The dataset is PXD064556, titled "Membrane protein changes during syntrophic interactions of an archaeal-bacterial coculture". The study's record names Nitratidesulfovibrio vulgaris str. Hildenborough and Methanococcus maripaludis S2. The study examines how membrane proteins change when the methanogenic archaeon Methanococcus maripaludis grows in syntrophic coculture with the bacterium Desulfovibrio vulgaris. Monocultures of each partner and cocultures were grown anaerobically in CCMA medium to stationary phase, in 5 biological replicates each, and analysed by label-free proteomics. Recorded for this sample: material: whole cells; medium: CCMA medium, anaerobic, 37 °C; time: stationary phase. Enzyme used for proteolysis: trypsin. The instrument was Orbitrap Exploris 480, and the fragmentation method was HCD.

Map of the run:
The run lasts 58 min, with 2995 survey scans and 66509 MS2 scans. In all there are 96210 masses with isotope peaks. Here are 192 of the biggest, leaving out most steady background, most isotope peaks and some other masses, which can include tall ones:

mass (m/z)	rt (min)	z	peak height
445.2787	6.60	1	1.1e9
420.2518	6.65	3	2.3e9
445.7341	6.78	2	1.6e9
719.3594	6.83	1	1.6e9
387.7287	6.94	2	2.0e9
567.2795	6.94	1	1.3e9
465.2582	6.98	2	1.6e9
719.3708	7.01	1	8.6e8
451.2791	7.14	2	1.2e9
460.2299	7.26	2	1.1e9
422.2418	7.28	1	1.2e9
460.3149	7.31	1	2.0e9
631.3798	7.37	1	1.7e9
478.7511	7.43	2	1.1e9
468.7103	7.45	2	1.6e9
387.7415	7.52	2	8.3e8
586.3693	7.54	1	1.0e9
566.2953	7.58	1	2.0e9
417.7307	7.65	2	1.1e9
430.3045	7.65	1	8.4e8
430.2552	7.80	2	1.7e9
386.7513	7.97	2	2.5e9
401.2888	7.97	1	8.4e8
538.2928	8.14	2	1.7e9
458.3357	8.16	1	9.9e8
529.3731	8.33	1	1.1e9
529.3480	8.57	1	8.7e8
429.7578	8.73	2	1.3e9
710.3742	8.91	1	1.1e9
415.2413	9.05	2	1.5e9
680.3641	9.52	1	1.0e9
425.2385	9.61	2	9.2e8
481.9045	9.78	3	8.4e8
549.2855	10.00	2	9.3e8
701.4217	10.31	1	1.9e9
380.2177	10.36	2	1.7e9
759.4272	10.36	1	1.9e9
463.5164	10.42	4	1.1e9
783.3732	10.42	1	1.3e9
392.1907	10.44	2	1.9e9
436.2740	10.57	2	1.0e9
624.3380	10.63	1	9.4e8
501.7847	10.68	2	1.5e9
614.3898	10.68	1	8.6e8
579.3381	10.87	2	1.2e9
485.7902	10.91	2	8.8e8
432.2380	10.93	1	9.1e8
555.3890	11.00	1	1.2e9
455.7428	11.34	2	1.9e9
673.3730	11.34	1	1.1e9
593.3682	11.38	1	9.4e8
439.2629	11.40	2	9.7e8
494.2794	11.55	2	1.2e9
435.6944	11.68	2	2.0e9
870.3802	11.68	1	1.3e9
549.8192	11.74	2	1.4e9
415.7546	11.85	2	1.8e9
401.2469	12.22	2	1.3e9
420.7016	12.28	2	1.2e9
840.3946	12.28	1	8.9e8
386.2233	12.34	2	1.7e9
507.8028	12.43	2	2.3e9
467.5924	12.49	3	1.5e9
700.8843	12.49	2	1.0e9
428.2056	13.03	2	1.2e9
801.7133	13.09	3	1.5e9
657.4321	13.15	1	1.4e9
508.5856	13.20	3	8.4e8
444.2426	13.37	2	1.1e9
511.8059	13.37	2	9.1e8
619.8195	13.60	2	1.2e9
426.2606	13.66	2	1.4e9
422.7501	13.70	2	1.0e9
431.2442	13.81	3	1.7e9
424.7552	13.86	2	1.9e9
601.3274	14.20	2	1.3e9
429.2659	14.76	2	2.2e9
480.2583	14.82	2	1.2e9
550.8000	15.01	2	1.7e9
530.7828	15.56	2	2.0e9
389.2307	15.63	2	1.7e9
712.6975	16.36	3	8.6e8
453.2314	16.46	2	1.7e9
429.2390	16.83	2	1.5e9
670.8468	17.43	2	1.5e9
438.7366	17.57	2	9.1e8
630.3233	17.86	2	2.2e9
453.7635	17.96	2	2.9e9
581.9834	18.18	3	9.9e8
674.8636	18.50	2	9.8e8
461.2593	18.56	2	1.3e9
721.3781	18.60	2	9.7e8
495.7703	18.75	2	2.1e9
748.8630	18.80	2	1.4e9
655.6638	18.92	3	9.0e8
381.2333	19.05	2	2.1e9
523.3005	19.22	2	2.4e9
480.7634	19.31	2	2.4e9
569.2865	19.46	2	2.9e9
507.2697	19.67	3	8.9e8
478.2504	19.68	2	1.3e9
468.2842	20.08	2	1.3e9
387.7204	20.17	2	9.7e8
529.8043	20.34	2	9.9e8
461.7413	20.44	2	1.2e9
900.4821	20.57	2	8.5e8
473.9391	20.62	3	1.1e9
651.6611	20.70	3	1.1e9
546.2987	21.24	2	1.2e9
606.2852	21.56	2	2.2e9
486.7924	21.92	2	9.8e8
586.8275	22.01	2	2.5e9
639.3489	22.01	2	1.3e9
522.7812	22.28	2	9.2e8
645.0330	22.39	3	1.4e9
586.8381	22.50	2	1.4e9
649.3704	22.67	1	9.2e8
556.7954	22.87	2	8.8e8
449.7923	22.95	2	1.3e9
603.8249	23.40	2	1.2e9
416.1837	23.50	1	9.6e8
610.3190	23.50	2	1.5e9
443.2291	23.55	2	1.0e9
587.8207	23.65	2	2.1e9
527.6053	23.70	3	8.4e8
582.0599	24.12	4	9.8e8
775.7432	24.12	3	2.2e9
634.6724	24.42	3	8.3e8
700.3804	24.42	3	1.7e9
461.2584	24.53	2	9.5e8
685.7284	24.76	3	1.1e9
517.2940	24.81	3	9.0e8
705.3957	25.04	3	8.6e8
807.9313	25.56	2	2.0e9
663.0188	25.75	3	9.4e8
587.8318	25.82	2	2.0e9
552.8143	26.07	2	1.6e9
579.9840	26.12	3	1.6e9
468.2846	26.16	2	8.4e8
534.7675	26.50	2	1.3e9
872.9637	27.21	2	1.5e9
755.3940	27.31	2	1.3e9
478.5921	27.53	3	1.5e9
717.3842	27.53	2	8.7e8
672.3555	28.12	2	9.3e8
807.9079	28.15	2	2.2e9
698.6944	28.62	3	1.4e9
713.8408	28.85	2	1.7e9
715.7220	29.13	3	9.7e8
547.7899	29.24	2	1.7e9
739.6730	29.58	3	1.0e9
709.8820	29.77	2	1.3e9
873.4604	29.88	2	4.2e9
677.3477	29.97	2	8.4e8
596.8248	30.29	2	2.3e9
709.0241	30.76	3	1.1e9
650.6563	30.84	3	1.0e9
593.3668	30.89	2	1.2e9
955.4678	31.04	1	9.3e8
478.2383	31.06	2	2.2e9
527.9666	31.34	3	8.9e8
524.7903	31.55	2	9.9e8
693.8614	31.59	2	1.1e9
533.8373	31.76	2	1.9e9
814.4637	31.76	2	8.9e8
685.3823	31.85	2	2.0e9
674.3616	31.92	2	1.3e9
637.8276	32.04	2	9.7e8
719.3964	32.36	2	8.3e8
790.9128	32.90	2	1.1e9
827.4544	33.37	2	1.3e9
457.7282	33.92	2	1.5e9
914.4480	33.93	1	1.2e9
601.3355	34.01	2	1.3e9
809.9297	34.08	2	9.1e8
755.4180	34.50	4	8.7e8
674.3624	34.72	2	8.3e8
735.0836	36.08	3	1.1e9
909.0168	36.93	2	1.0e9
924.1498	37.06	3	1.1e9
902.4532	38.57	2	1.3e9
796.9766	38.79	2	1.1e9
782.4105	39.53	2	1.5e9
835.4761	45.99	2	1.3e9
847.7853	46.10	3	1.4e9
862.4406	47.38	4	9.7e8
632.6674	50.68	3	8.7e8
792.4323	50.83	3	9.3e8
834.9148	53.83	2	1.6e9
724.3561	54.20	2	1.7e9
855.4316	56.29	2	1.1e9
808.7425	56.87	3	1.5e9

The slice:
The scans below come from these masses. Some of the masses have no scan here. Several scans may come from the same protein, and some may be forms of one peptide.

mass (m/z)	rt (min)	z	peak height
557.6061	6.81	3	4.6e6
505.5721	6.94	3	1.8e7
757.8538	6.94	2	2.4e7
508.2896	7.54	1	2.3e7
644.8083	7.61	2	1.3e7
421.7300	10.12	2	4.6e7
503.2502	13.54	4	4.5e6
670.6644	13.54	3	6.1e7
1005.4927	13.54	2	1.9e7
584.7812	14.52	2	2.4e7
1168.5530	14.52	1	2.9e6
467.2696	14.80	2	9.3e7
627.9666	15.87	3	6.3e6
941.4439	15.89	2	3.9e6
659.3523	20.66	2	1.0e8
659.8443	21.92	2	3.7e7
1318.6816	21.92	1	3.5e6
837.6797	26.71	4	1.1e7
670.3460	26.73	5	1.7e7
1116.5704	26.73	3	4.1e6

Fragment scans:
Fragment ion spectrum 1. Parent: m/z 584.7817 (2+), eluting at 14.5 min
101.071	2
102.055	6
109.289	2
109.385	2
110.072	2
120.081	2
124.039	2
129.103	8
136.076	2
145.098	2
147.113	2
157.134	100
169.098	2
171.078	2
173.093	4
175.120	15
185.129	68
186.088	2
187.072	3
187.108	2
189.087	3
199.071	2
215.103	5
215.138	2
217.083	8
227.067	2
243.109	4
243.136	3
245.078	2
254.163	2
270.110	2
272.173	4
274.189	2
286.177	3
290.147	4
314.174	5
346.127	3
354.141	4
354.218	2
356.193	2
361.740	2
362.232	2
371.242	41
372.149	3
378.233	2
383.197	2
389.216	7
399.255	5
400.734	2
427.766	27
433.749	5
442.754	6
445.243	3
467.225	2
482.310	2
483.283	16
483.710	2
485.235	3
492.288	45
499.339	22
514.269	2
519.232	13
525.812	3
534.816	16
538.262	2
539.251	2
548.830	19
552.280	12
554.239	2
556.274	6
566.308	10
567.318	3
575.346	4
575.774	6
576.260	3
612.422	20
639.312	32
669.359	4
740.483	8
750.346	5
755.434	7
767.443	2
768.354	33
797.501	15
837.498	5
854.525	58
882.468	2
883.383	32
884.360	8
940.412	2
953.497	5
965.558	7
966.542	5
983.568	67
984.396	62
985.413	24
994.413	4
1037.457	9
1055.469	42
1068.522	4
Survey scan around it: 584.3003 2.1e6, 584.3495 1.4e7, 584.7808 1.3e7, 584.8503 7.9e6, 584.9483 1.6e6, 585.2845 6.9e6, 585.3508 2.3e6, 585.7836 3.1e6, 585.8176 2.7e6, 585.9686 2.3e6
Fragment ions: 175.120 [y1]; 290.147 [y2]; 389.216 [y3]; 552.280 [y4]; 639.312 [y5]; 768.354 [y6]; 883.383 [y7]; 1055.469 [y9]; 185.129 [b2]; 286.177 [b3]; 750.346 [y6-H2O]; 483.710 [y8-H2O++]; 1037.457 [y9-H2O]; 519.232 [y9-H2O++]; 383.197 [b4-H2O]; 157.134 [a2]; 575.774 [prec-H2O++]; 346.127 [internal-TDE]; 102.055 [E immonium]; 136.076 [Y immonium]
Peptide: IATDESYVDR (very strong, 99%)
Further peaks fit a co-eluting peptide: ALEGGQLKPRV (2+, m/z 584.35): 274.189 [y2]; 314.174 [b3]; 371.242 [y3]; 499.339 [y4]; 556.274 [b6]; 612.422 [y5]; 669.359 [b7]; 740.483 [y6]; 797.501 [y7]; 854.525 [y8]; 983.568 [y9]

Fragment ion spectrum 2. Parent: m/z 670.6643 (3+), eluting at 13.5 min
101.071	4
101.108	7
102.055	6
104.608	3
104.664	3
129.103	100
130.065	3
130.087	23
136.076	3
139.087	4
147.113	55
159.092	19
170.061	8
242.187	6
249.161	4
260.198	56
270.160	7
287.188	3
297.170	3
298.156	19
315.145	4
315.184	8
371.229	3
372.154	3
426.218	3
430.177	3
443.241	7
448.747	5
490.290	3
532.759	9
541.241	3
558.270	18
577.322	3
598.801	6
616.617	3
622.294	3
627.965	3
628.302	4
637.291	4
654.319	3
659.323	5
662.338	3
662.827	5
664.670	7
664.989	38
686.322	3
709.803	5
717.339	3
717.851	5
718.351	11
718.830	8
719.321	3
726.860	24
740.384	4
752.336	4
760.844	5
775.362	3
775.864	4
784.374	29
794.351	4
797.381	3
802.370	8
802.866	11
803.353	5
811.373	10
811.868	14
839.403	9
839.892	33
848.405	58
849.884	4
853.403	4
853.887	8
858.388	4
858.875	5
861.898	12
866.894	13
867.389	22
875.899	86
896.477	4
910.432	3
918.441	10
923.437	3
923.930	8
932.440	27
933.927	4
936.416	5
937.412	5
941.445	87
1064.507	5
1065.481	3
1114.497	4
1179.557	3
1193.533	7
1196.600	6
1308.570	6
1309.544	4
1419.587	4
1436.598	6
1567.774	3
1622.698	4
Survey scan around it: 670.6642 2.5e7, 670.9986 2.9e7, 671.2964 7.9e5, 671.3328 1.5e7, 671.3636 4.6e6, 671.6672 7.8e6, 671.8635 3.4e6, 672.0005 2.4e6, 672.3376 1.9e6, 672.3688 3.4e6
Fragment ions: 147.113 [y1]; 260.198 [y2]; 490.290 [y4]; 577.322 [y5]; 740.384 [y6]; 448.747 [y7++]; 1196.600 [y10]; 598.801 [y10++]; 662.827 [y11++]; 726.860 [y12++]; 784.374 [y13++]; 848.405 [y14++]; 941.445 [y15++]; 627.965 [y15+++]; 315.184 [b2]; 443.241 [b3]; 558.270 [b4]; 686.322 [b5]; 1114.497 [b9]; 717.339 [b11++]; 760.844 [b12++]; 811.373 [b13++]; 875.899 [b14++]; 932.440 [b15++]; 129.103 [y1-H2O]; 130.087 [y1-NH3]; 242.187 [y2-H2O]; 371.229 [y3-H2O]; 654.319 [y11-NH3++]; 717.851 [y12-H2O++]; 718.351 [y12-NH3++]; 775.362 [y13-H2O++]; 775.864 [y13-NH3++]; 839.403 [y14-H2O++]; 839.892 [y14-NH3++]; 297.170 [b2-H2O]; 298.156 [b2-NH3]; 426.218 [b3-NH3]; 541.241 [b4-NH3]; 853.403 [b7-H2O]; 752.336 [b12-NH3++]; 802.370 [b13-H2O++]; 802.866 [b13-NH3++]; 866.894 [b14-H2O++]; 867.389 [b14-NH3++]; 923.437 [b15-H2O++]; 923.930 [b15-NH3++]; 101.108 [a1]; 287.188 [a2]; 664.989 [prec-NH3+++]; 315.145 [internal-WQ]; 372.154 [internal-QDQ]; 430.177 [internal-WQD]; 101.071 [Q immonium]; 102.055 [E immonium]; 136.076 [Y immonium]; 159.092 [W immonium]; 628.302 [y15+++ M+1]; 811.868 [b13++ M+1]
Peptide: KWQDQQGQDRYSTEIK (very strong, 99%)

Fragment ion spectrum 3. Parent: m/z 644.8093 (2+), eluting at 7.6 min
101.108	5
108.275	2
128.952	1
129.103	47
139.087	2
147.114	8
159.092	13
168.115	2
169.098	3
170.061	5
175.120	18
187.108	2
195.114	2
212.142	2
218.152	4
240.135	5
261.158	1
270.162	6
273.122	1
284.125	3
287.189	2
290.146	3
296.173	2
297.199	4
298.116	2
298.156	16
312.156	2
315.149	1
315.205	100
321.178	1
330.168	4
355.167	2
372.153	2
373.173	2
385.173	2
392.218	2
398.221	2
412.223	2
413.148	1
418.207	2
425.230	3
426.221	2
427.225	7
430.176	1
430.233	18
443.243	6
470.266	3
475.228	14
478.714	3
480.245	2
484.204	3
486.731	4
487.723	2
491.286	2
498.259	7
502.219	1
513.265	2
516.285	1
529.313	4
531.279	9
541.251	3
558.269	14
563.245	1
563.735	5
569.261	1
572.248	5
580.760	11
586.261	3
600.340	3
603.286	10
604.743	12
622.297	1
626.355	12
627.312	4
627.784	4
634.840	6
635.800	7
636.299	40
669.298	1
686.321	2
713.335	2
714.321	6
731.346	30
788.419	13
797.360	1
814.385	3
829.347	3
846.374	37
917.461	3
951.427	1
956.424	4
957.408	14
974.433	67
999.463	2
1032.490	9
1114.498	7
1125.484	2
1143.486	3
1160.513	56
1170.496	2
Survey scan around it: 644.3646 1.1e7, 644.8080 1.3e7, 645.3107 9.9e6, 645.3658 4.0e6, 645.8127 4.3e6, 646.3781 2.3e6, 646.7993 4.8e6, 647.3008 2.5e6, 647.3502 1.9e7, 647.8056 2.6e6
Relative to scan 2, this peptide measures about 721.37 Da lighter. The peaks in common include that scan's b3, b4 and b9. Shifted by that mass, divided by the ion's charge: scan 2's y10 to 475.228 (y4 here), y14++ to 487.723 (y8++ here), y15++ to 580.760 (y9++ here).
Fragment ions: 175.120 [y1]; 290.146 [y2]; 418.207 [y3]; 475.228 [y4]; 603.286 [y5]; 731.346 [y6]; 846.374 [y7]; 974.433 [y8]; 487.723 [y8++]; 1160.513 [y9]; 580.760 [y9++]; 443.243 [b3]; 558.269 [b4]; 814.385 [b6]; 999.463 [b8]; 1114.498 [b9]; 273.122 [y2-NH3]; 586.261 [y5-NH3]; 713.335 [y6-H2O]; 714.321 [y6-NH3]; 829.347 [y7-NH3]; 956.424 [y8-H2O]; 957.408 [y8-NH3]; 478.714 [y8-H2O++]; 1143.486 [y9-NH3]; 572.248 [y9-NH3++]; 298.156 [b2-NH3]; 425.230 [b3-H2O]; 669.298 [b5-NH3]; 797.360 [b6-NH3]; 101.108 [a1]; 287.189 [a2]; 635.800 [prec-H2O++]; 636.299 [prec-NH3++]; 315.149 [internal-WQ]; 372.153 [internal-QDQ]; 430.176 [internal-WQD]; 159.092 [W immonium]
Peptide: KWQDQQGQDR (very strong, 99%)

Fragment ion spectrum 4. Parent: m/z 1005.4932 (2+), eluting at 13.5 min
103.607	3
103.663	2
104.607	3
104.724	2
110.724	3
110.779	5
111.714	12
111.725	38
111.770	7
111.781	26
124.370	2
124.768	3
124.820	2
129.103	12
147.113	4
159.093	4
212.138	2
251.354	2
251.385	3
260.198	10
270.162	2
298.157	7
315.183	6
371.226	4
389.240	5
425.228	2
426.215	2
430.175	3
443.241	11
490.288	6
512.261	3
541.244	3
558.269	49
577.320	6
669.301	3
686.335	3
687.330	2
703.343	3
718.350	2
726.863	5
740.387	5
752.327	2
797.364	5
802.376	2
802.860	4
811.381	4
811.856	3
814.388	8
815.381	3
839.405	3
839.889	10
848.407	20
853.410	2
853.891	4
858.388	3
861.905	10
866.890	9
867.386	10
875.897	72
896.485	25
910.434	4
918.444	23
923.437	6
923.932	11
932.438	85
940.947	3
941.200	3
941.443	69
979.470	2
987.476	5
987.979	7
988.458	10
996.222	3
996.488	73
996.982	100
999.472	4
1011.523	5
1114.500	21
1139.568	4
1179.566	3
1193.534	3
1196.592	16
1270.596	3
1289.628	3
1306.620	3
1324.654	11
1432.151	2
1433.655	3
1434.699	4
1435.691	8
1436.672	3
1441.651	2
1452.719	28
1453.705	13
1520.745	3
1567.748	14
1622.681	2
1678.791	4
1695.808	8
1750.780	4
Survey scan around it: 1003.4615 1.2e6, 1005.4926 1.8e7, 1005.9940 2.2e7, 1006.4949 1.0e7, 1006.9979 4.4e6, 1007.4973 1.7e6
Same neutral mass as scan 2, in a different charge state and at about the same time. Recurring here: scan 2's y2, y4, y5, y6, y10, y12++, y14++ and y15++.
Fragment ions: 147.113 [y1]; 260.198 [y2]; 389.240 [y3]; 490.288 [y4]; 577.320 [y5]; 740.387 [y6]; 896.485 [y7]; 1011.523 [y8]; 1139.568 [y9]; 1196.592 [y10]; 1324.654 [y11]; 1452.719 [y12]; 726.863 [y12++]; 1567.748 [y13]; 1695.808 [y14]; 848.407 [y14++]; 941.443 [y15++]; 315.183 [b2]; 443.241 [b3]; 558.269 [b4]; 686.335 [b5]; 814.388 [b6]; 999.472 [b8]; 1114.500 [b9]; 1270.596 [b10]; 1433.655 [b11]; 811.381 [b13++]; 1750.780 [b14]; 875.897 [b14++]; 932.438 [b15++]; 129.103 [y1-H2O]; 371.226 [y3-H2O]; 1179.566 [y10-NH3]; 1434.699 [y12-H2O]; 1435.691 [y12-NH3]; 718.350 [y12-NH3++]; 1678.791 [y14-NH3]; 839.405 [y14-H2O++]; 839.889 [y14-NH3++]; 298.157 [b2-NH3]; 425.228 [b3-H2O]; 426.215 [b3-NH3]; 541.244 [b4-NH3]; 669.301 [b5-NH3]; 797.364 [b6-NH3]; 853.410 [b7-H2O]; 752.327 [b12-NH3++]; 802.376 [b13-H2O++]; 802.860 [b13-NH3++]; 866.890 [b14-H2O++]; 867.386 [b14-NH3++]; 923.437 [b15-H2O++]; 923.932 [b15-NH3++]; 996.488 [prec-H2O++]; 996.982 [prec-NH3++]; 430.175 [internal-WQD]; 159.093 [W immonium]
Peptide: KWQDQQGQDRYSTEIK (very strong, 99%)

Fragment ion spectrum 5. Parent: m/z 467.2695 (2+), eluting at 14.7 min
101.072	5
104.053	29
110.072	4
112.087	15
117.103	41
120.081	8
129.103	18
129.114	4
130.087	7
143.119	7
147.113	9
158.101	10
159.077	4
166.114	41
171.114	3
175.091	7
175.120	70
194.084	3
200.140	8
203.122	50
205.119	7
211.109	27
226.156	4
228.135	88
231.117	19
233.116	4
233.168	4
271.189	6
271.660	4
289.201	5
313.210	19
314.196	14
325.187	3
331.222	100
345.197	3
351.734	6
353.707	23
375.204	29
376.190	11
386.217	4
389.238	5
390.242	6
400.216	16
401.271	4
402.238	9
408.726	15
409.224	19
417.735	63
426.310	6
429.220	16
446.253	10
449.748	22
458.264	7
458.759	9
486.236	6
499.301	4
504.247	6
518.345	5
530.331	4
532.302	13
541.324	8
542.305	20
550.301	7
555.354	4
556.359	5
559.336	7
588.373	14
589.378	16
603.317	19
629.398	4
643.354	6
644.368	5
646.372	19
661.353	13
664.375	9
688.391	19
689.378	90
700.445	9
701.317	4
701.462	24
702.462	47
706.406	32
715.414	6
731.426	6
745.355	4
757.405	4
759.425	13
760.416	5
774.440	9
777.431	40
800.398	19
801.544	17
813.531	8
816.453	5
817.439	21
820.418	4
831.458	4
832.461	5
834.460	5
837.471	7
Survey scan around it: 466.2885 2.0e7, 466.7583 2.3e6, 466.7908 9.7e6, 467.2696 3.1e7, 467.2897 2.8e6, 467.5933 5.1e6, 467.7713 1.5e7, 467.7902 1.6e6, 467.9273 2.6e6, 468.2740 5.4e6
Fragment ions: 175.120 [y1]; 331.222 [y2]; 446.253 [y3]; 559.336 [y4]; 706.406 [y5]; 353.707 [y5++]; 834.460 [y6]; 417.735 [y6++]; 228.135 [b2]; 375.204 [b3]; 603.317 [b5]; 759.425 [b6]; 313.210 [y2-H2O]; 314.196 [y2-NH3]; 429.220 [y3-NH3]; 541.324 [y4-H2O]; 542.305 [y4-NH3]; 271.660 [y4-NH3++]; 688.391 [y5-H2O]; 689.378 [y5-NH3]; 345.197 [y5-NH3++]; 816.453 [y6-H2O]; 817.439 [y6-NH3]; 408.726 [y6-H2O++]; 409.224 [y6-NH3++]; 211.109 [b2-NH3]; 200.140 [a2]; 731.426 [a6]; 458.264 [prec-H2O++]; 458.759 [prec-NH3++]; 376.190 [internal-FLD]; 504.247 [internal-QFLD]; 101.072 [Q immonium]; 112.087 [R-NH3 immonium]; 120.081 [F immonium]; 129.114 [R immonium]
Peptide: VQFLDRR (very strong, 99%)

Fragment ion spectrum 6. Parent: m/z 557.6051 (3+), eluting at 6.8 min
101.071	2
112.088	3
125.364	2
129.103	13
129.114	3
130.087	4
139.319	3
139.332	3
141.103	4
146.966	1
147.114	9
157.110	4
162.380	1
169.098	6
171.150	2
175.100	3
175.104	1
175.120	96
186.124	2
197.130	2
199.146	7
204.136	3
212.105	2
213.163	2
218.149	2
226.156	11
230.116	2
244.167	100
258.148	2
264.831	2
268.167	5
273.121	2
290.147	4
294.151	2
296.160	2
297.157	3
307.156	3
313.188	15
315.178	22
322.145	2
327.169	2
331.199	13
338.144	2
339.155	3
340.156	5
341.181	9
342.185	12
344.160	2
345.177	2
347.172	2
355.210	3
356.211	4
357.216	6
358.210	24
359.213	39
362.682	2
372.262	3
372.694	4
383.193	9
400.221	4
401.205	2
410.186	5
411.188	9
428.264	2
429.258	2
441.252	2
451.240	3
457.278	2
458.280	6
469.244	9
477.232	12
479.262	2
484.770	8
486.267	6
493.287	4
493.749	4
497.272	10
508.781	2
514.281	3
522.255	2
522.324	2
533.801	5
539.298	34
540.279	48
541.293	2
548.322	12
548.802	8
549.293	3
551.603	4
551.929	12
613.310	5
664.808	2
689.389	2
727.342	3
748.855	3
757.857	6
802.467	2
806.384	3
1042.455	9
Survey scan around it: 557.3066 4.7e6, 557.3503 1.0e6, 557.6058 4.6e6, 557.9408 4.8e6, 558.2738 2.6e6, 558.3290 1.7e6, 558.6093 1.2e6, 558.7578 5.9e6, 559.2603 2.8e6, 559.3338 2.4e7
Fragment ions: none made
Peptide: unknown

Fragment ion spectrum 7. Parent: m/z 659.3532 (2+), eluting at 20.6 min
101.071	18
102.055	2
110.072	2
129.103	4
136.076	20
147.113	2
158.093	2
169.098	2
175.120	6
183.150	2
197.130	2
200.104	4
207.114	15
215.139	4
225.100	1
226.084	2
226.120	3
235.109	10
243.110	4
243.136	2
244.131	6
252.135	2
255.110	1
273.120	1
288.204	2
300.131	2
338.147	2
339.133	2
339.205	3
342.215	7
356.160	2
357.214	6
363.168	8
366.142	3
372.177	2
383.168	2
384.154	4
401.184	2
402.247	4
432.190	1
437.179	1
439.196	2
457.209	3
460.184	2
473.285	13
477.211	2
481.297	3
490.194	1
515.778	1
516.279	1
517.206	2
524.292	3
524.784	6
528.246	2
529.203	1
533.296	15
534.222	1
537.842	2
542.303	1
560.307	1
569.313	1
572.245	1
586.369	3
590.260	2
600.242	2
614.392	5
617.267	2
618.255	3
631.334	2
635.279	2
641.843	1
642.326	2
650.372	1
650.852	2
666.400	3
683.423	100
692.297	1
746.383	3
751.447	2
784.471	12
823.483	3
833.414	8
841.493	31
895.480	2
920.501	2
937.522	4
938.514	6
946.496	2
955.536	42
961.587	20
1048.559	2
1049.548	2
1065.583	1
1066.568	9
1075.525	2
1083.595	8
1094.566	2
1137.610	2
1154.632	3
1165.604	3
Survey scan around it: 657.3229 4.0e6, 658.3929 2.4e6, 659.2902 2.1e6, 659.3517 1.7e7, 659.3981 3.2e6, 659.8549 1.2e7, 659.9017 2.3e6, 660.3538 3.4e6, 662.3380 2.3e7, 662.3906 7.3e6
Fragment ions: 175.120 [y1]; 288.204 [y2]; 402.247 [y3]; 473.285 [y4]; 586.369 [y5]; 683.423 [y6]; 342.215 [y6++]; 784.471 [y7]; 841.493 [y8]; 955.536 [y9]; 1083.595 [y10]; 542.303 [y10++]; 1154.632 [y11]; 235.109 [b2]; 363.168 [b3]; 477.211 [b4]; 635.279 [b6]; 158.093 [y1-NH3]; 666.400 [y6-NH3]; 823.483 [y8-H2O]; 937.522 [y9-H2O]; 938.514 [y9-NH3]; 1065.583 [y10-H2O]; 1066.568 [y10-NH3]; 533.296 [y10-H2O++]; 1137.610 [y11-NH3]; 460.184 [b4-NH3]; 517.206 [b5-NH3]; 617.267 [b6-H2O]; 618.255 [b6-NH3]; 207.114 [a2]; 200.104 [internal-AQ]; 243.110 [internal-QN]; 255.110 [internal-NGT-H2O]; 273.120 [internal-NGT]; 300.131 [internal-QNG]; 101.071 [Q immonium]; 136.076 [Y immonium]
Peptide: YAQNGTPIANLR (very strong, 99%)

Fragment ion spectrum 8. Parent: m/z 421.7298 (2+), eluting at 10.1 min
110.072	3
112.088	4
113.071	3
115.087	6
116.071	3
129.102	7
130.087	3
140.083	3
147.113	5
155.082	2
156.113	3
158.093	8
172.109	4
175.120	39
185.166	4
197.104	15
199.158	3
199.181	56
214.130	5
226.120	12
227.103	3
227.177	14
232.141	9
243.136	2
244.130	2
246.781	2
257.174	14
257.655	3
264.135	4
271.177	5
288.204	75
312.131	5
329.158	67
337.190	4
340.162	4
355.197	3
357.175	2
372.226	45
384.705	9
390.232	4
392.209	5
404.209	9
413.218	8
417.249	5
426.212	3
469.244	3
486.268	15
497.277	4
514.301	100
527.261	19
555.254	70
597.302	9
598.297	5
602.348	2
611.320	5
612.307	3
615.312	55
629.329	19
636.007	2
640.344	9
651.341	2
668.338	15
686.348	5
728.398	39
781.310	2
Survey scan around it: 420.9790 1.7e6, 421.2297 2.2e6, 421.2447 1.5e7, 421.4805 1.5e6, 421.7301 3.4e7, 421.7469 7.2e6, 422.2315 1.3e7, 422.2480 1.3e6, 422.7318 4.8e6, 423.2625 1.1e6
Fragment ions: 175.120 [y1]; 288.204 [y2]; 417.249 [y3]; 514.301 [y4]; 257.655 [y4++]; 629.329 [y5]; 214.130 [b2]; 329.158 [b3]; 426.212 [b4]; 555.254 [b5]; 668.338 [b6]; 158.093 [y1-NH3]; 271.177 [y2-NH3]; 497.277 [y4-NH3]; 611.320 [y5-H2O]; 612.307 [y5-NH3]; 384.705 [y6-NH3++]; 197.104 [b2-NH3]; 312.131 [b3-NH3]; 527.261 [a5]; 640.344 [a6]; 413.218 [prec-NH3++]; 227.103 [internal-PE]; 243.136 [internal-EL]; 112.088 [R-NH3 immonium]
Peptide: GRDPELR (very strong, 98%)

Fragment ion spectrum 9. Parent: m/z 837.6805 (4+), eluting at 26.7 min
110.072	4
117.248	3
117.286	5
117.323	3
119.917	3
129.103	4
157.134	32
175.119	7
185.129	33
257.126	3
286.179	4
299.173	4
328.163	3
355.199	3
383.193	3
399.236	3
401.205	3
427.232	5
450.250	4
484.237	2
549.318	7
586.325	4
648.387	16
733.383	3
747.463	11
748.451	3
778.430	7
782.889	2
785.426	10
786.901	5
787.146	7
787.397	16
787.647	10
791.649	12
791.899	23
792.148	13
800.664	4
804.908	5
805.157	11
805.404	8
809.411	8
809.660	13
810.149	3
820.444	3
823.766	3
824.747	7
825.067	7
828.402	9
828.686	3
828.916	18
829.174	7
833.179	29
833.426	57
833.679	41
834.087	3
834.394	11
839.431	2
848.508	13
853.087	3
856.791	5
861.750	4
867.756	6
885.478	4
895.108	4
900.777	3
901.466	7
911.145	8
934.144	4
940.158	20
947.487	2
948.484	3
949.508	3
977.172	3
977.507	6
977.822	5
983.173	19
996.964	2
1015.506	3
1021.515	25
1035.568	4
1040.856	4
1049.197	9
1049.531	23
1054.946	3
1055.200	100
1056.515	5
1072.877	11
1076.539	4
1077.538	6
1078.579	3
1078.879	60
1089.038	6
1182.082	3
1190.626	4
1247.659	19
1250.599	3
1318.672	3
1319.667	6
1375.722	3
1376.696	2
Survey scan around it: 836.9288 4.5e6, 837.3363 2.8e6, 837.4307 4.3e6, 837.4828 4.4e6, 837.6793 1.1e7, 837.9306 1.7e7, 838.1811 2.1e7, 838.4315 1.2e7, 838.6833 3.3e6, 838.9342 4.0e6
Compared with scan 1, the neutral mass is about 2179.14 Da heavier. The peaks in common include scan 1's b2, b3 and y1.
Fragment ions: 175.119 [y1]; 450.250 [y3]; 549.318 [y4]; 648.387 [y5]; 747.463 [y6]; 848.508 [y7]; 586.325 [y9++]; 778.430 [y12++]; 885.478 [y14++]; 733.383 [y18+++]; 785.426 [y19+++]; 823.766 [y20+++]; 856.791 [y21+++]; 911.145 [y22+++]; 940.158 [y23+++]; 983.173 [y24+++]; 1021.515 [y25+++]; 1055.200 [y26+++]; 791.649 [y26++++]; 1078.879 [y27+++]; 809.411 [y27++++]; 185.129 [b2]; 286.179 [b3]; 401.205 [b4]; 1089.038 [b19++]; 1182.082 [b20++]; 1250.599 [b21++]; 867.756 [b22+++]; 900.777 [b23+++]; 383.193 [b4-H2O]; 1015.506 [b18-H2O++]; 157.134 [a2]; 833.179 [prec-H2O++++]; 833.426 [prec-NH3++++]; 399.236 [internal-GNKV]; 110.072 [H immonium]; 791.899 [y26++++ M+1]; 792.148 [y26++++ M+2]; 809.660 [y27++++ M+1]; 833.679 [prec-NH3++++ M+1]
Peptide: IATDESYVDREGNKVDRVEWHTVVVFQR (very strong, 99%)

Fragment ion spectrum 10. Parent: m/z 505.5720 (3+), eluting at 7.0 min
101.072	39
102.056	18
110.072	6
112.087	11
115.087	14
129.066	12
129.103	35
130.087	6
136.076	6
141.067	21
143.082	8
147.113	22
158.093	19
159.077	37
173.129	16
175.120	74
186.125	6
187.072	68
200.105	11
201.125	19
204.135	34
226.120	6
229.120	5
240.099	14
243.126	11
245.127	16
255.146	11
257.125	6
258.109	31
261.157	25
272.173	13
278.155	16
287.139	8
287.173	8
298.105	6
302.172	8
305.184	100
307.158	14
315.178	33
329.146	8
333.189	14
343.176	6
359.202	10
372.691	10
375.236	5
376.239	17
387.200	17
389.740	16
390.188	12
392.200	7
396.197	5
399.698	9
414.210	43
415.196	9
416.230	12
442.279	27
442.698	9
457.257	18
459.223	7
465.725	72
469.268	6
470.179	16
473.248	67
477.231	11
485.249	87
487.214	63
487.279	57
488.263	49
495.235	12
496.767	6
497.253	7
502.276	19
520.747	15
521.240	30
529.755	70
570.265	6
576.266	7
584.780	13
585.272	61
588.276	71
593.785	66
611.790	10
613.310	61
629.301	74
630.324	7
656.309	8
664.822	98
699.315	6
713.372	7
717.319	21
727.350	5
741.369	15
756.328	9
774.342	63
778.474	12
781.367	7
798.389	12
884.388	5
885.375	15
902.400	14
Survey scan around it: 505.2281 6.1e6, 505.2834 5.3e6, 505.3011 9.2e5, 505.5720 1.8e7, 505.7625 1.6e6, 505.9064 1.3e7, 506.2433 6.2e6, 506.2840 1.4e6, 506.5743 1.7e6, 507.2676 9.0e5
Fragment ions: 175.120 [y1]; 272.173 [y2]; 359.202 [y3]; 416.230 [y4]; 473.248 [y5]; 588.276 [y6]; 717.319 [y7]; 774.342 [y8]; 902.400 [y9]; 343.176 [b3]; 414.210 [b4]; 485.249 [b5]; 243.126 [b5++]; 613.310 [b6]; 307.158 [b6++]; 741.369 [b7]; 798.389 [b8]; 399.698 [b8++]; 158.093 [y1-NH3]; 255.146 [y2-NH3]; 200.105 [y4-NH3++]; 570.265 [y6-H2O]; 699.315 [y7-H2O]; 756.328 [y8-H2O]; 884.388 [y9-H2O]; 885.375 [y9-NH3]; 442.698 [y9-H2O++]; 396.197 [b4-H2O]; 781.367 [b8-NH3]; 315.178 [a3]; 457.257 [a5]; 713.372 [a7]; 240.099 [internal-GEA-H2O]; 258.109 [internal-GEA]; 329.146 [internal-GEAA]; 101.072 [Q immonium]; 102.056 [E immonium]; 112.087 [R-NH3 immonium]
Peptide: RGEAAQQGEDGGSPR (very strong, 99%)

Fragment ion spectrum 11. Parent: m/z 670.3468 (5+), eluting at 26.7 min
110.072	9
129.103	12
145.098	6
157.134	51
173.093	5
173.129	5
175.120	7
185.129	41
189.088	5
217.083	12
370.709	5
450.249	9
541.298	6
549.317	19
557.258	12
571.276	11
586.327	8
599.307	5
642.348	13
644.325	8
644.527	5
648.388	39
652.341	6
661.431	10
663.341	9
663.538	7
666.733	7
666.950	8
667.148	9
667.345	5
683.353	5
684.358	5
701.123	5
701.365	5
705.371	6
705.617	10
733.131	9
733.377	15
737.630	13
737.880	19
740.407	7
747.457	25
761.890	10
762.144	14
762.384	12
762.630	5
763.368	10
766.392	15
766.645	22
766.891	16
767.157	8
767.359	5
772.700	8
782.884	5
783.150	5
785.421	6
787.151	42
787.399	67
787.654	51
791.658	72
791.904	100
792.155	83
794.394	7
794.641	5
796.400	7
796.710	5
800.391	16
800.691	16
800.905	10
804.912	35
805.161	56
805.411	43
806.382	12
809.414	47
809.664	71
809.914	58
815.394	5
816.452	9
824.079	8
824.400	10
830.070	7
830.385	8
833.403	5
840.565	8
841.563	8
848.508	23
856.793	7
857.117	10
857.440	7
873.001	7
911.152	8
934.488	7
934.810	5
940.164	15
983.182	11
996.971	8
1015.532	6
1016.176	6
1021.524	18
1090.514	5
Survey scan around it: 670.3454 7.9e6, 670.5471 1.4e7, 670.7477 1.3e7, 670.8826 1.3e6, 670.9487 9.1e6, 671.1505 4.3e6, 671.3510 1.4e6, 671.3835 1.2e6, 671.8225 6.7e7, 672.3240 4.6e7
The same neutral mass as scan 9, in a different charge state and at about the same time. Recurring here: scan 9's y9++, y18+++, y19+++, y21+++, y22+++, y23+++, y24+++ and y25+++.
Fragment ions: 175.120 [y1]; 450.249 [y3]; 549.317 [y4]; 648.388 [y5]; 747.457 [y6]; 848.508 [y7]; 586.327 [y9++]; 733.377 [y18+++]; 785.421 [y19+++]; 856.793 [y21+++]; 911.152 [y22+++]; 940.164 [y23+++]; 983.182 [y24+++]; 1021.524 [y25+++]; 185.129 [b2]; 683.353 [b18+++]; 642.348 [y10-NH3++]; 157.134 [a2]; 666.733 [prec-H2O^5]; 666.950 [prec-NH3^5]; 110.072 [H immonium]; 667.148 [prec-NH3^5 M+1]; 667.345 [prec-NH3^5 M+2]
Peptide: IATDESYVDREGNKVDRVEWHTVVVFQR (very strong, 99%)

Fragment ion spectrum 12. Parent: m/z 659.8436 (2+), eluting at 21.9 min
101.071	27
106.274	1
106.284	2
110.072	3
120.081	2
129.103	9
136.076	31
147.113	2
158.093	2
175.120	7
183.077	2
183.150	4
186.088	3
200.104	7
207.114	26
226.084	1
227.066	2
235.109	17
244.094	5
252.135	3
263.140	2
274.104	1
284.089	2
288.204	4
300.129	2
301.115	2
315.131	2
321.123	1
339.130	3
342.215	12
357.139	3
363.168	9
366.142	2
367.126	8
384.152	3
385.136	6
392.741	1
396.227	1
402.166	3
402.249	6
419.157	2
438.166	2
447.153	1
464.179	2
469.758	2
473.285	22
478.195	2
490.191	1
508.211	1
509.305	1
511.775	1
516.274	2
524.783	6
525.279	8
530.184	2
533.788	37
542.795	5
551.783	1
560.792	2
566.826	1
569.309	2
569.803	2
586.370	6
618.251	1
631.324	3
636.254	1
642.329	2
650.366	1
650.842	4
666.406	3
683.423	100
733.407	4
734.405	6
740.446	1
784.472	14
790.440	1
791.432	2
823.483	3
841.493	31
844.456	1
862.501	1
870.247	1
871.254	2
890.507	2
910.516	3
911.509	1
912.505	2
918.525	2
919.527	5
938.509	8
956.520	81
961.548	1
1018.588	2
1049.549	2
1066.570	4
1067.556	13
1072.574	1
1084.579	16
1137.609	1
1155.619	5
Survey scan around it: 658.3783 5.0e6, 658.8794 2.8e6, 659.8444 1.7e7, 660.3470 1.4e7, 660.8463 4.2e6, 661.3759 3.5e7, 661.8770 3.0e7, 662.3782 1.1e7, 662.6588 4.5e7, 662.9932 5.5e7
Compared with scan 7, this peptide measures about 0.98 Da heavier. Recurring here: scan 7's y2, y3, y4, y5, y6, y6++, y7 and y8. Moved by the same mass, divided by the ion's charge: scan 7's b4 to 478.195, y9 to 956.520, y10 to 1084.579, y10++ to 542.795, y11 to 1155.619.
Fragment ions: 175.120 [y1]; 288.204 [y2]; 402.249 [y3]; 473.285 [y4]; 586.370 [y5]; 683.423 [y6]; 342.215 [y6++]; 784.472 [y7]; 392.741 [y7++]; 841.493 [y8]; 956.520 [y9]; 1084.579 [y10]; 542.795 [y10++]; 1155.619 [y11]; 235.109 [b2]; 363.168 [b3]; 478.195 [b4]; 158.093 [y1-NH3]; 823.483 [y8-H2O]; 938.509 [y9-H2O]; 469.758 [y9-H2O++]; 1066.570 [y10-H2O]; 1067.556 [y10-NH3]; 533.788 [y10-H2O++]; 1137.609 [y11-H2O]; 569.309 [y11-H2O++]; 569.803 [y11-NH3++]; 618.251 [b6-H2O]; 207.114 [a2]; 650.842 [prec-H2O++]; 186.088 [internal-AN]; 200.104 [internal-AQ]; 244.094 [internal-QN[Deamidated]]; 274.104 [internal-N[Deamidated]GT]; 301.115 [internal-QN[Deamidated]G]; 315.131 [internal-AQN[Deamidated]]; 396.227 [internal-PIAN]; 402.166 [internal-QN[Deamidated]GT]; 101.071 [Q immonium]; 136.076 [Y immonium]
Peptide: YAQN[Deamidated]GTPIANLR (very strong, 99%)

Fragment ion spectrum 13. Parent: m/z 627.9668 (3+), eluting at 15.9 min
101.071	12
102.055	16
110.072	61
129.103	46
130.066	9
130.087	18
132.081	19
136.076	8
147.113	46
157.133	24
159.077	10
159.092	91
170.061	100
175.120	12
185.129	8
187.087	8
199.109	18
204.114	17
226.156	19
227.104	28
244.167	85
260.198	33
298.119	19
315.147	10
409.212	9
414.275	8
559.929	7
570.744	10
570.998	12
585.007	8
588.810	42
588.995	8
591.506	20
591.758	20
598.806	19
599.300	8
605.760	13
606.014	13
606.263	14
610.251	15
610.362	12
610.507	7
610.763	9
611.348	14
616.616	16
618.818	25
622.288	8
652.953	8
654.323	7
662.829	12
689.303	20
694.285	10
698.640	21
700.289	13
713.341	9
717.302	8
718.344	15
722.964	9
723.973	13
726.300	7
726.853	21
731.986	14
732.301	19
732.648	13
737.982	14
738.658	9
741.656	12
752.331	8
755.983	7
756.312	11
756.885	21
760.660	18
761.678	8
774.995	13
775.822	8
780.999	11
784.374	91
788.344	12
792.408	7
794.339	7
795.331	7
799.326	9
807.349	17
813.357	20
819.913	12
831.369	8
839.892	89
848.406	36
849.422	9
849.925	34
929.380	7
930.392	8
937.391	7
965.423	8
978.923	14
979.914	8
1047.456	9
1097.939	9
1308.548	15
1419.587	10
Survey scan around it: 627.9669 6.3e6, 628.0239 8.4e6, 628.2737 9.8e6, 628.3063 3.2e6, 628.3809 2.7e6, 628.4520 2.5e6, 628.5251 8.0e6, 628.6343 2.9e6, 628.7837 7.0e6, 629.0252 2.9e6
Compared with scan 2, the neutral mass is about 128.09 Da lighter. The peaks in common include scan 2's y1, y2, y10++, y11++, y13++ and y14++. Shifted by that mass: that scan's b3 to 315.147 (b2 here).
Fragment ions: 147.113 [y1]; 260.198 [y2]; 598.806 [y10++]; 662.829 [y11++]; 784.374 [y13++]; 848.406 [y14++]; 315.147 [b2]; 129.103 [y1-H2O]; 130.087 [y1-NH3]; 654.323 [y11-NH3++]; 718.344 [y12-NH3++]; 839.892 [y14-NH3++]; 298.119 [b2-NH3]; 622.288 [prec-NH3+++]; 101.071 [Q immonium]; 102.055 [E immonium]; 136.076 [Y immonium]; 159.092 [W immonium]
Peptide: WQDQQGQDRYSTEIK (very strong, 99%)

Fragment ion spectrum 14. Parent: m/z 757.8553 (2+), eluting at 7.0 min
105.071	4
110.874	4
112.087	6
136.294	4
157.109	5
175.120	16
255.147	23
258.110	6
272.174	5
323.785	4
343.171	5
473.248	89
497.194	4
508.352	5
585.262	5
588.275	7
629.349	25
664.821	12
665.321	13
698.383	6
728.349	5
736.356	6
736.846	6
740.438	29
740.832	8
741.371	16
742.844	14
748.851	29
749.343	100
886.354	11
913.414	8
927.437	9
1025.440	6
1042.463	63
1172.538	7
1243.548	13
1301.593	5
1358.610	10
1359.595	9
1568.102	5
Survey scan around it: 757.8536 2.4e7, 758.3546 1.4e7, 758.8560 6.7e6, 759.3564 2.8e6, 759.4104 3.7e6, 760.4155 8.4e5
Same neutral mass as scan 10, in a different charge state and at about the same time. Shared peaks include scan 10's b3, b7, y1, y2, y5 and y6.
Fragment ions: 175.120 [y1]; 272.174 [y2]; 473.248 [y5]; 588.275 [y6]; 1172.538 [y12]; 1301.593 [y13]; 1358.610 [y14]; 343.171 [b3]; 741.371 [b7]; 927.437 [b9]; 1042.463 [b10]; 1243.548 [b13]; 157.109 [y1-H2O]; 255.147 [y2-NH3]; 1025.440 [b10-NH3]; 748.851 [prec-H2O++]; 749.343 [prec-NH3++]; 258.110 [internal-GEA]; 112.087 [R-NH3 immonium]
Peptide: RGEAAQQGEDGGSPR (very strong, 99%)

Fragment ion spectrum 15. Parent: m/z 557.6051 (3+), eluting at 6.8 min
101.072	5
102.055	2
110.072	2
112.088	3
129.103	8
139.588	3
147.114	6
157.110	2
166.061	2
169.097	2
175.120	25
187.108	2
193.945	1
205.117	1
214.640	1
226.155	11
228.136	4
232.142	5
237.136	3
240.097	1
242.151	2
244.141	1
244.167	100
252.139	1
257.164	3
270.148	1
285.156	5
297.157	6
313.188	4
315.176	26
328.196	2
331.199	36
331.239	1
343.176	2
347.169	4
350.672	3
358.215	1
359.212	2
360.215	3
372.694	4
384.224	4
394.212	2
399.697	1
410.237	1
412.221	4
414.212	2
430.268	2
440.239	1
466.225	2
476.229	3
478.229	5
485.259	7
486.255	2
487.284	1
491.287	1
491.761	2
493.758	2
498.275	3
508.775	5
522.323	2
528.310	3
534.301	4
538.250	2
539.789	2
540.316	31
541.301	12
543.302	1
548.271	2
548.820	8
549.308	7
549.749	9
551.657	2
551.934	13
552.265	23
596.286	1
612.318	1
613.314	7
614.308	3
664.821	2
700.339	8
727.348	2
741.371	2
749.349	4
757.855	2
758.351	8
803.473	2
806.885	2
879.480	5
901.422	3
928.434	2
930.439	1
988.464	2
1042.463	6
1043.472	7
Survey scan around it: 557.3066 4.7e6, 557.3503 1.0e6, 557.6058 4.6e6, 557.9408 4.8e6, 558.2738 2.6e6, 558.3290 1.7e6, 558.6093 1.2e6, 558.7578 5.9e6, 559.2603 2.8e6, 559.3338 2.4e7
Fragment ions: none made
Peptide: unknown

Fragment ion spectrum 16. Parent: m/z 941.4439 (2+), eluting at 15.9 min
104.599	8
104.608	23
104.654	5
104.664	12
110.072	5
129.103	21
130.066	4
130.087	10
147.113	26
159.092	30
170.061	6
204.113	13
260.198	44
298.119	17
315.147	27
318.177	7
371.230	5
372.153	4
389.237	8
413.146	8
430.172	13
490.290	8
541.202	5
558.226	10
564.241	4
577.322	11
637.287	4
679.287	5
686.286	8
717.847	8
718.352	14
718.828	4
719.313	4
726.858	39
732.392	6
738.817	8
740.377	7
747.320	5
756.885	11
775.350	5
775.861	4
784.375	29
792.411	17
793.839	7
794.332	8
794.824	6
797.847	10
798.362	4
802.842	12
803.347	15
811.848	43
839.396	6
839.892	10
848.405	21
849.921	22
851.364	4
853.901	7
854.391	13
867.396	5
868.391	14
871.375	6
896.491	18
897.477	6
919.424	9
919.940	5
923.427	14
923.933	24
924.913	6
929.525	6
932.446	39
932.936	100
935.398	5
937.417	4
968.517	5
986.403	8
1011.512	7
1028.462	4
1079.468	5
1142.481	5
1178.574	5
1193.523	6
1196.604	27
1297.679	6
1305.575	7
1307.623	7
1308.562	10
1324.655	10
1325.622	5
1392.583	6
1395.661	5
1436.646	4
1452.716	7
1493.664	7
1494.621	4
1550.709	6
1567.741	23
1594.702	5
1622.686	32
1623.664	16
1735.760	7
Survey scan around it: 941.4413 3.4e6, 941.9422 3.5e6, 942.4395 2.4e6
Same neutral mass as scan 13, at another charge and at about the same time. Recurring here: scan 13's b2, y1, y2, y13++ and y14++.
Fragment ions: 147.113 [y1]; 260.198 [y2]; 389.237 [y3]; 490.290 [y4]; 577.322 [y5]; 740.377 [y6]; 896.491 [y7]; 1011.512 [y8]; 1196.604 [y10]; 1324.655 [y11]; 1452.716 [y12]; 726.858 [y12++]; 1567.741 [y13]; 784.375 [y13++]; 848.405 [y14++]; 315.147 [b2]; 430.172 [b3]; 558.226 [b4]; 686.286 [b5]; 871.375 [b7]; 986.403 [b8]; 1305.575 [b10]; 1392.583 [b11]; 1493.664 [b12]; 747.320 [b12++]; 1622.686 [b13]; 811.848 [b13++]; 1735.760 [b14]; 868.391 [b14++]; 129.103 [y1-H2O]; 130.087 [y1-NH3]; 371.230 [y3-H2O]; 1178.574 [y10-H2O]; 1307.623 [y11-NH3]; 717.847 [y12-H2O++]; 718.352 [y12-NH3++]; 1550.709 [y13-NH3]; 775.861 [y13-NH3++]; 839.396 [y14-H2O++]; 839.892 [y14-NH3++]; 298.119 [b2-NH3]; 413.146 [b3-NH3]; 541.202 [b4-NH3]; 738.817 [b12-NH3++]; 802.842 [b13-H2O++]; 803.347 [b13-NH3++]; 1594.702 [a13]; 932.446 [prec-H2O++]; 932.936 [prec-NH3++]; 372.153 [internal-QDQ]; 159.092 [W immonium]
Peptide: WQDQQGQDRYSTEIK (very strong, 99%)

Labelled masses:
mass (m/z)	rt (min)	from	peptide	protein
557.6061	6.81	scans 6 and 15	unknown	-
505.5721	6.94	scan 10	RGEAAQQGEDGGSPR	ssb
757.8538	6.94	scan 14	RGEAAQQGEDGGSPR	ssb
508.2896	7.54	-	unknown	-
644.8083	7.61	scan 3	KWQDQQGQDR	ssb
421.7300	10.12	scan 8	GRDPELR	ssb
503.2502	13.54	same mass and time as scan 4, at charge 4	KWQDQQGQDRYSTEIK	ssb
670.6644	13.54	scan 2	KWQDQQGQDRYSTEIK	ssb
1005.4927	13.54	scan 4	KWQDQQGQDRYSTEIK	ssb
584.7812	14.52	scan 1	IATDESYVDR	ssb
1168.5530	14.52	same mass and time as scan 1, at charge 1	IATDESYVDR	ssb
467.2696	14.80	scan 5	VQFLDRR	ssb
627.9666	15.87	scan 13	WQDQQGQDRYSTEIK	ssb
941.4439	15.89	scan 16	WQDQQGQDRYSTEIK	ssb
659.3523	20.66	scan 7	YAQNGTPIANLR	ssb
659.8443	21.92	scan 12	YAQN[Deamidated]GTPIANLR	ssb
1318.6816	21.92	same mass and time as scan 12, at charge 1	YAQN[Deamidated]GTPIANLR	ssb
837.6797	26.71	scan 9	IATDESYVDREGNKVDRVEWHTVVVFQR	ssb
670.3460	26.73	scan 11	IATDESYVDREGNKVDRVEWHTVVVFQR	ssb
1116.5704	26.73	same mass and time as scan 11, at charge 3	IATDESYVDREGNKVDRVEWHTVVVFQR	ssb

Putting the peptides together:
- Scans 1, 2, 3, 4, 5, 7, 8, 9, 10, 11, 12, 13, 14 and 16: 9 peptides of Single-stranded DNA-binding protein (ssb, Q729X5, Nitratidesulfovibrio vulgaris). These scans cover residues 12-58, 83-98 and 102-122 of its 176 residues.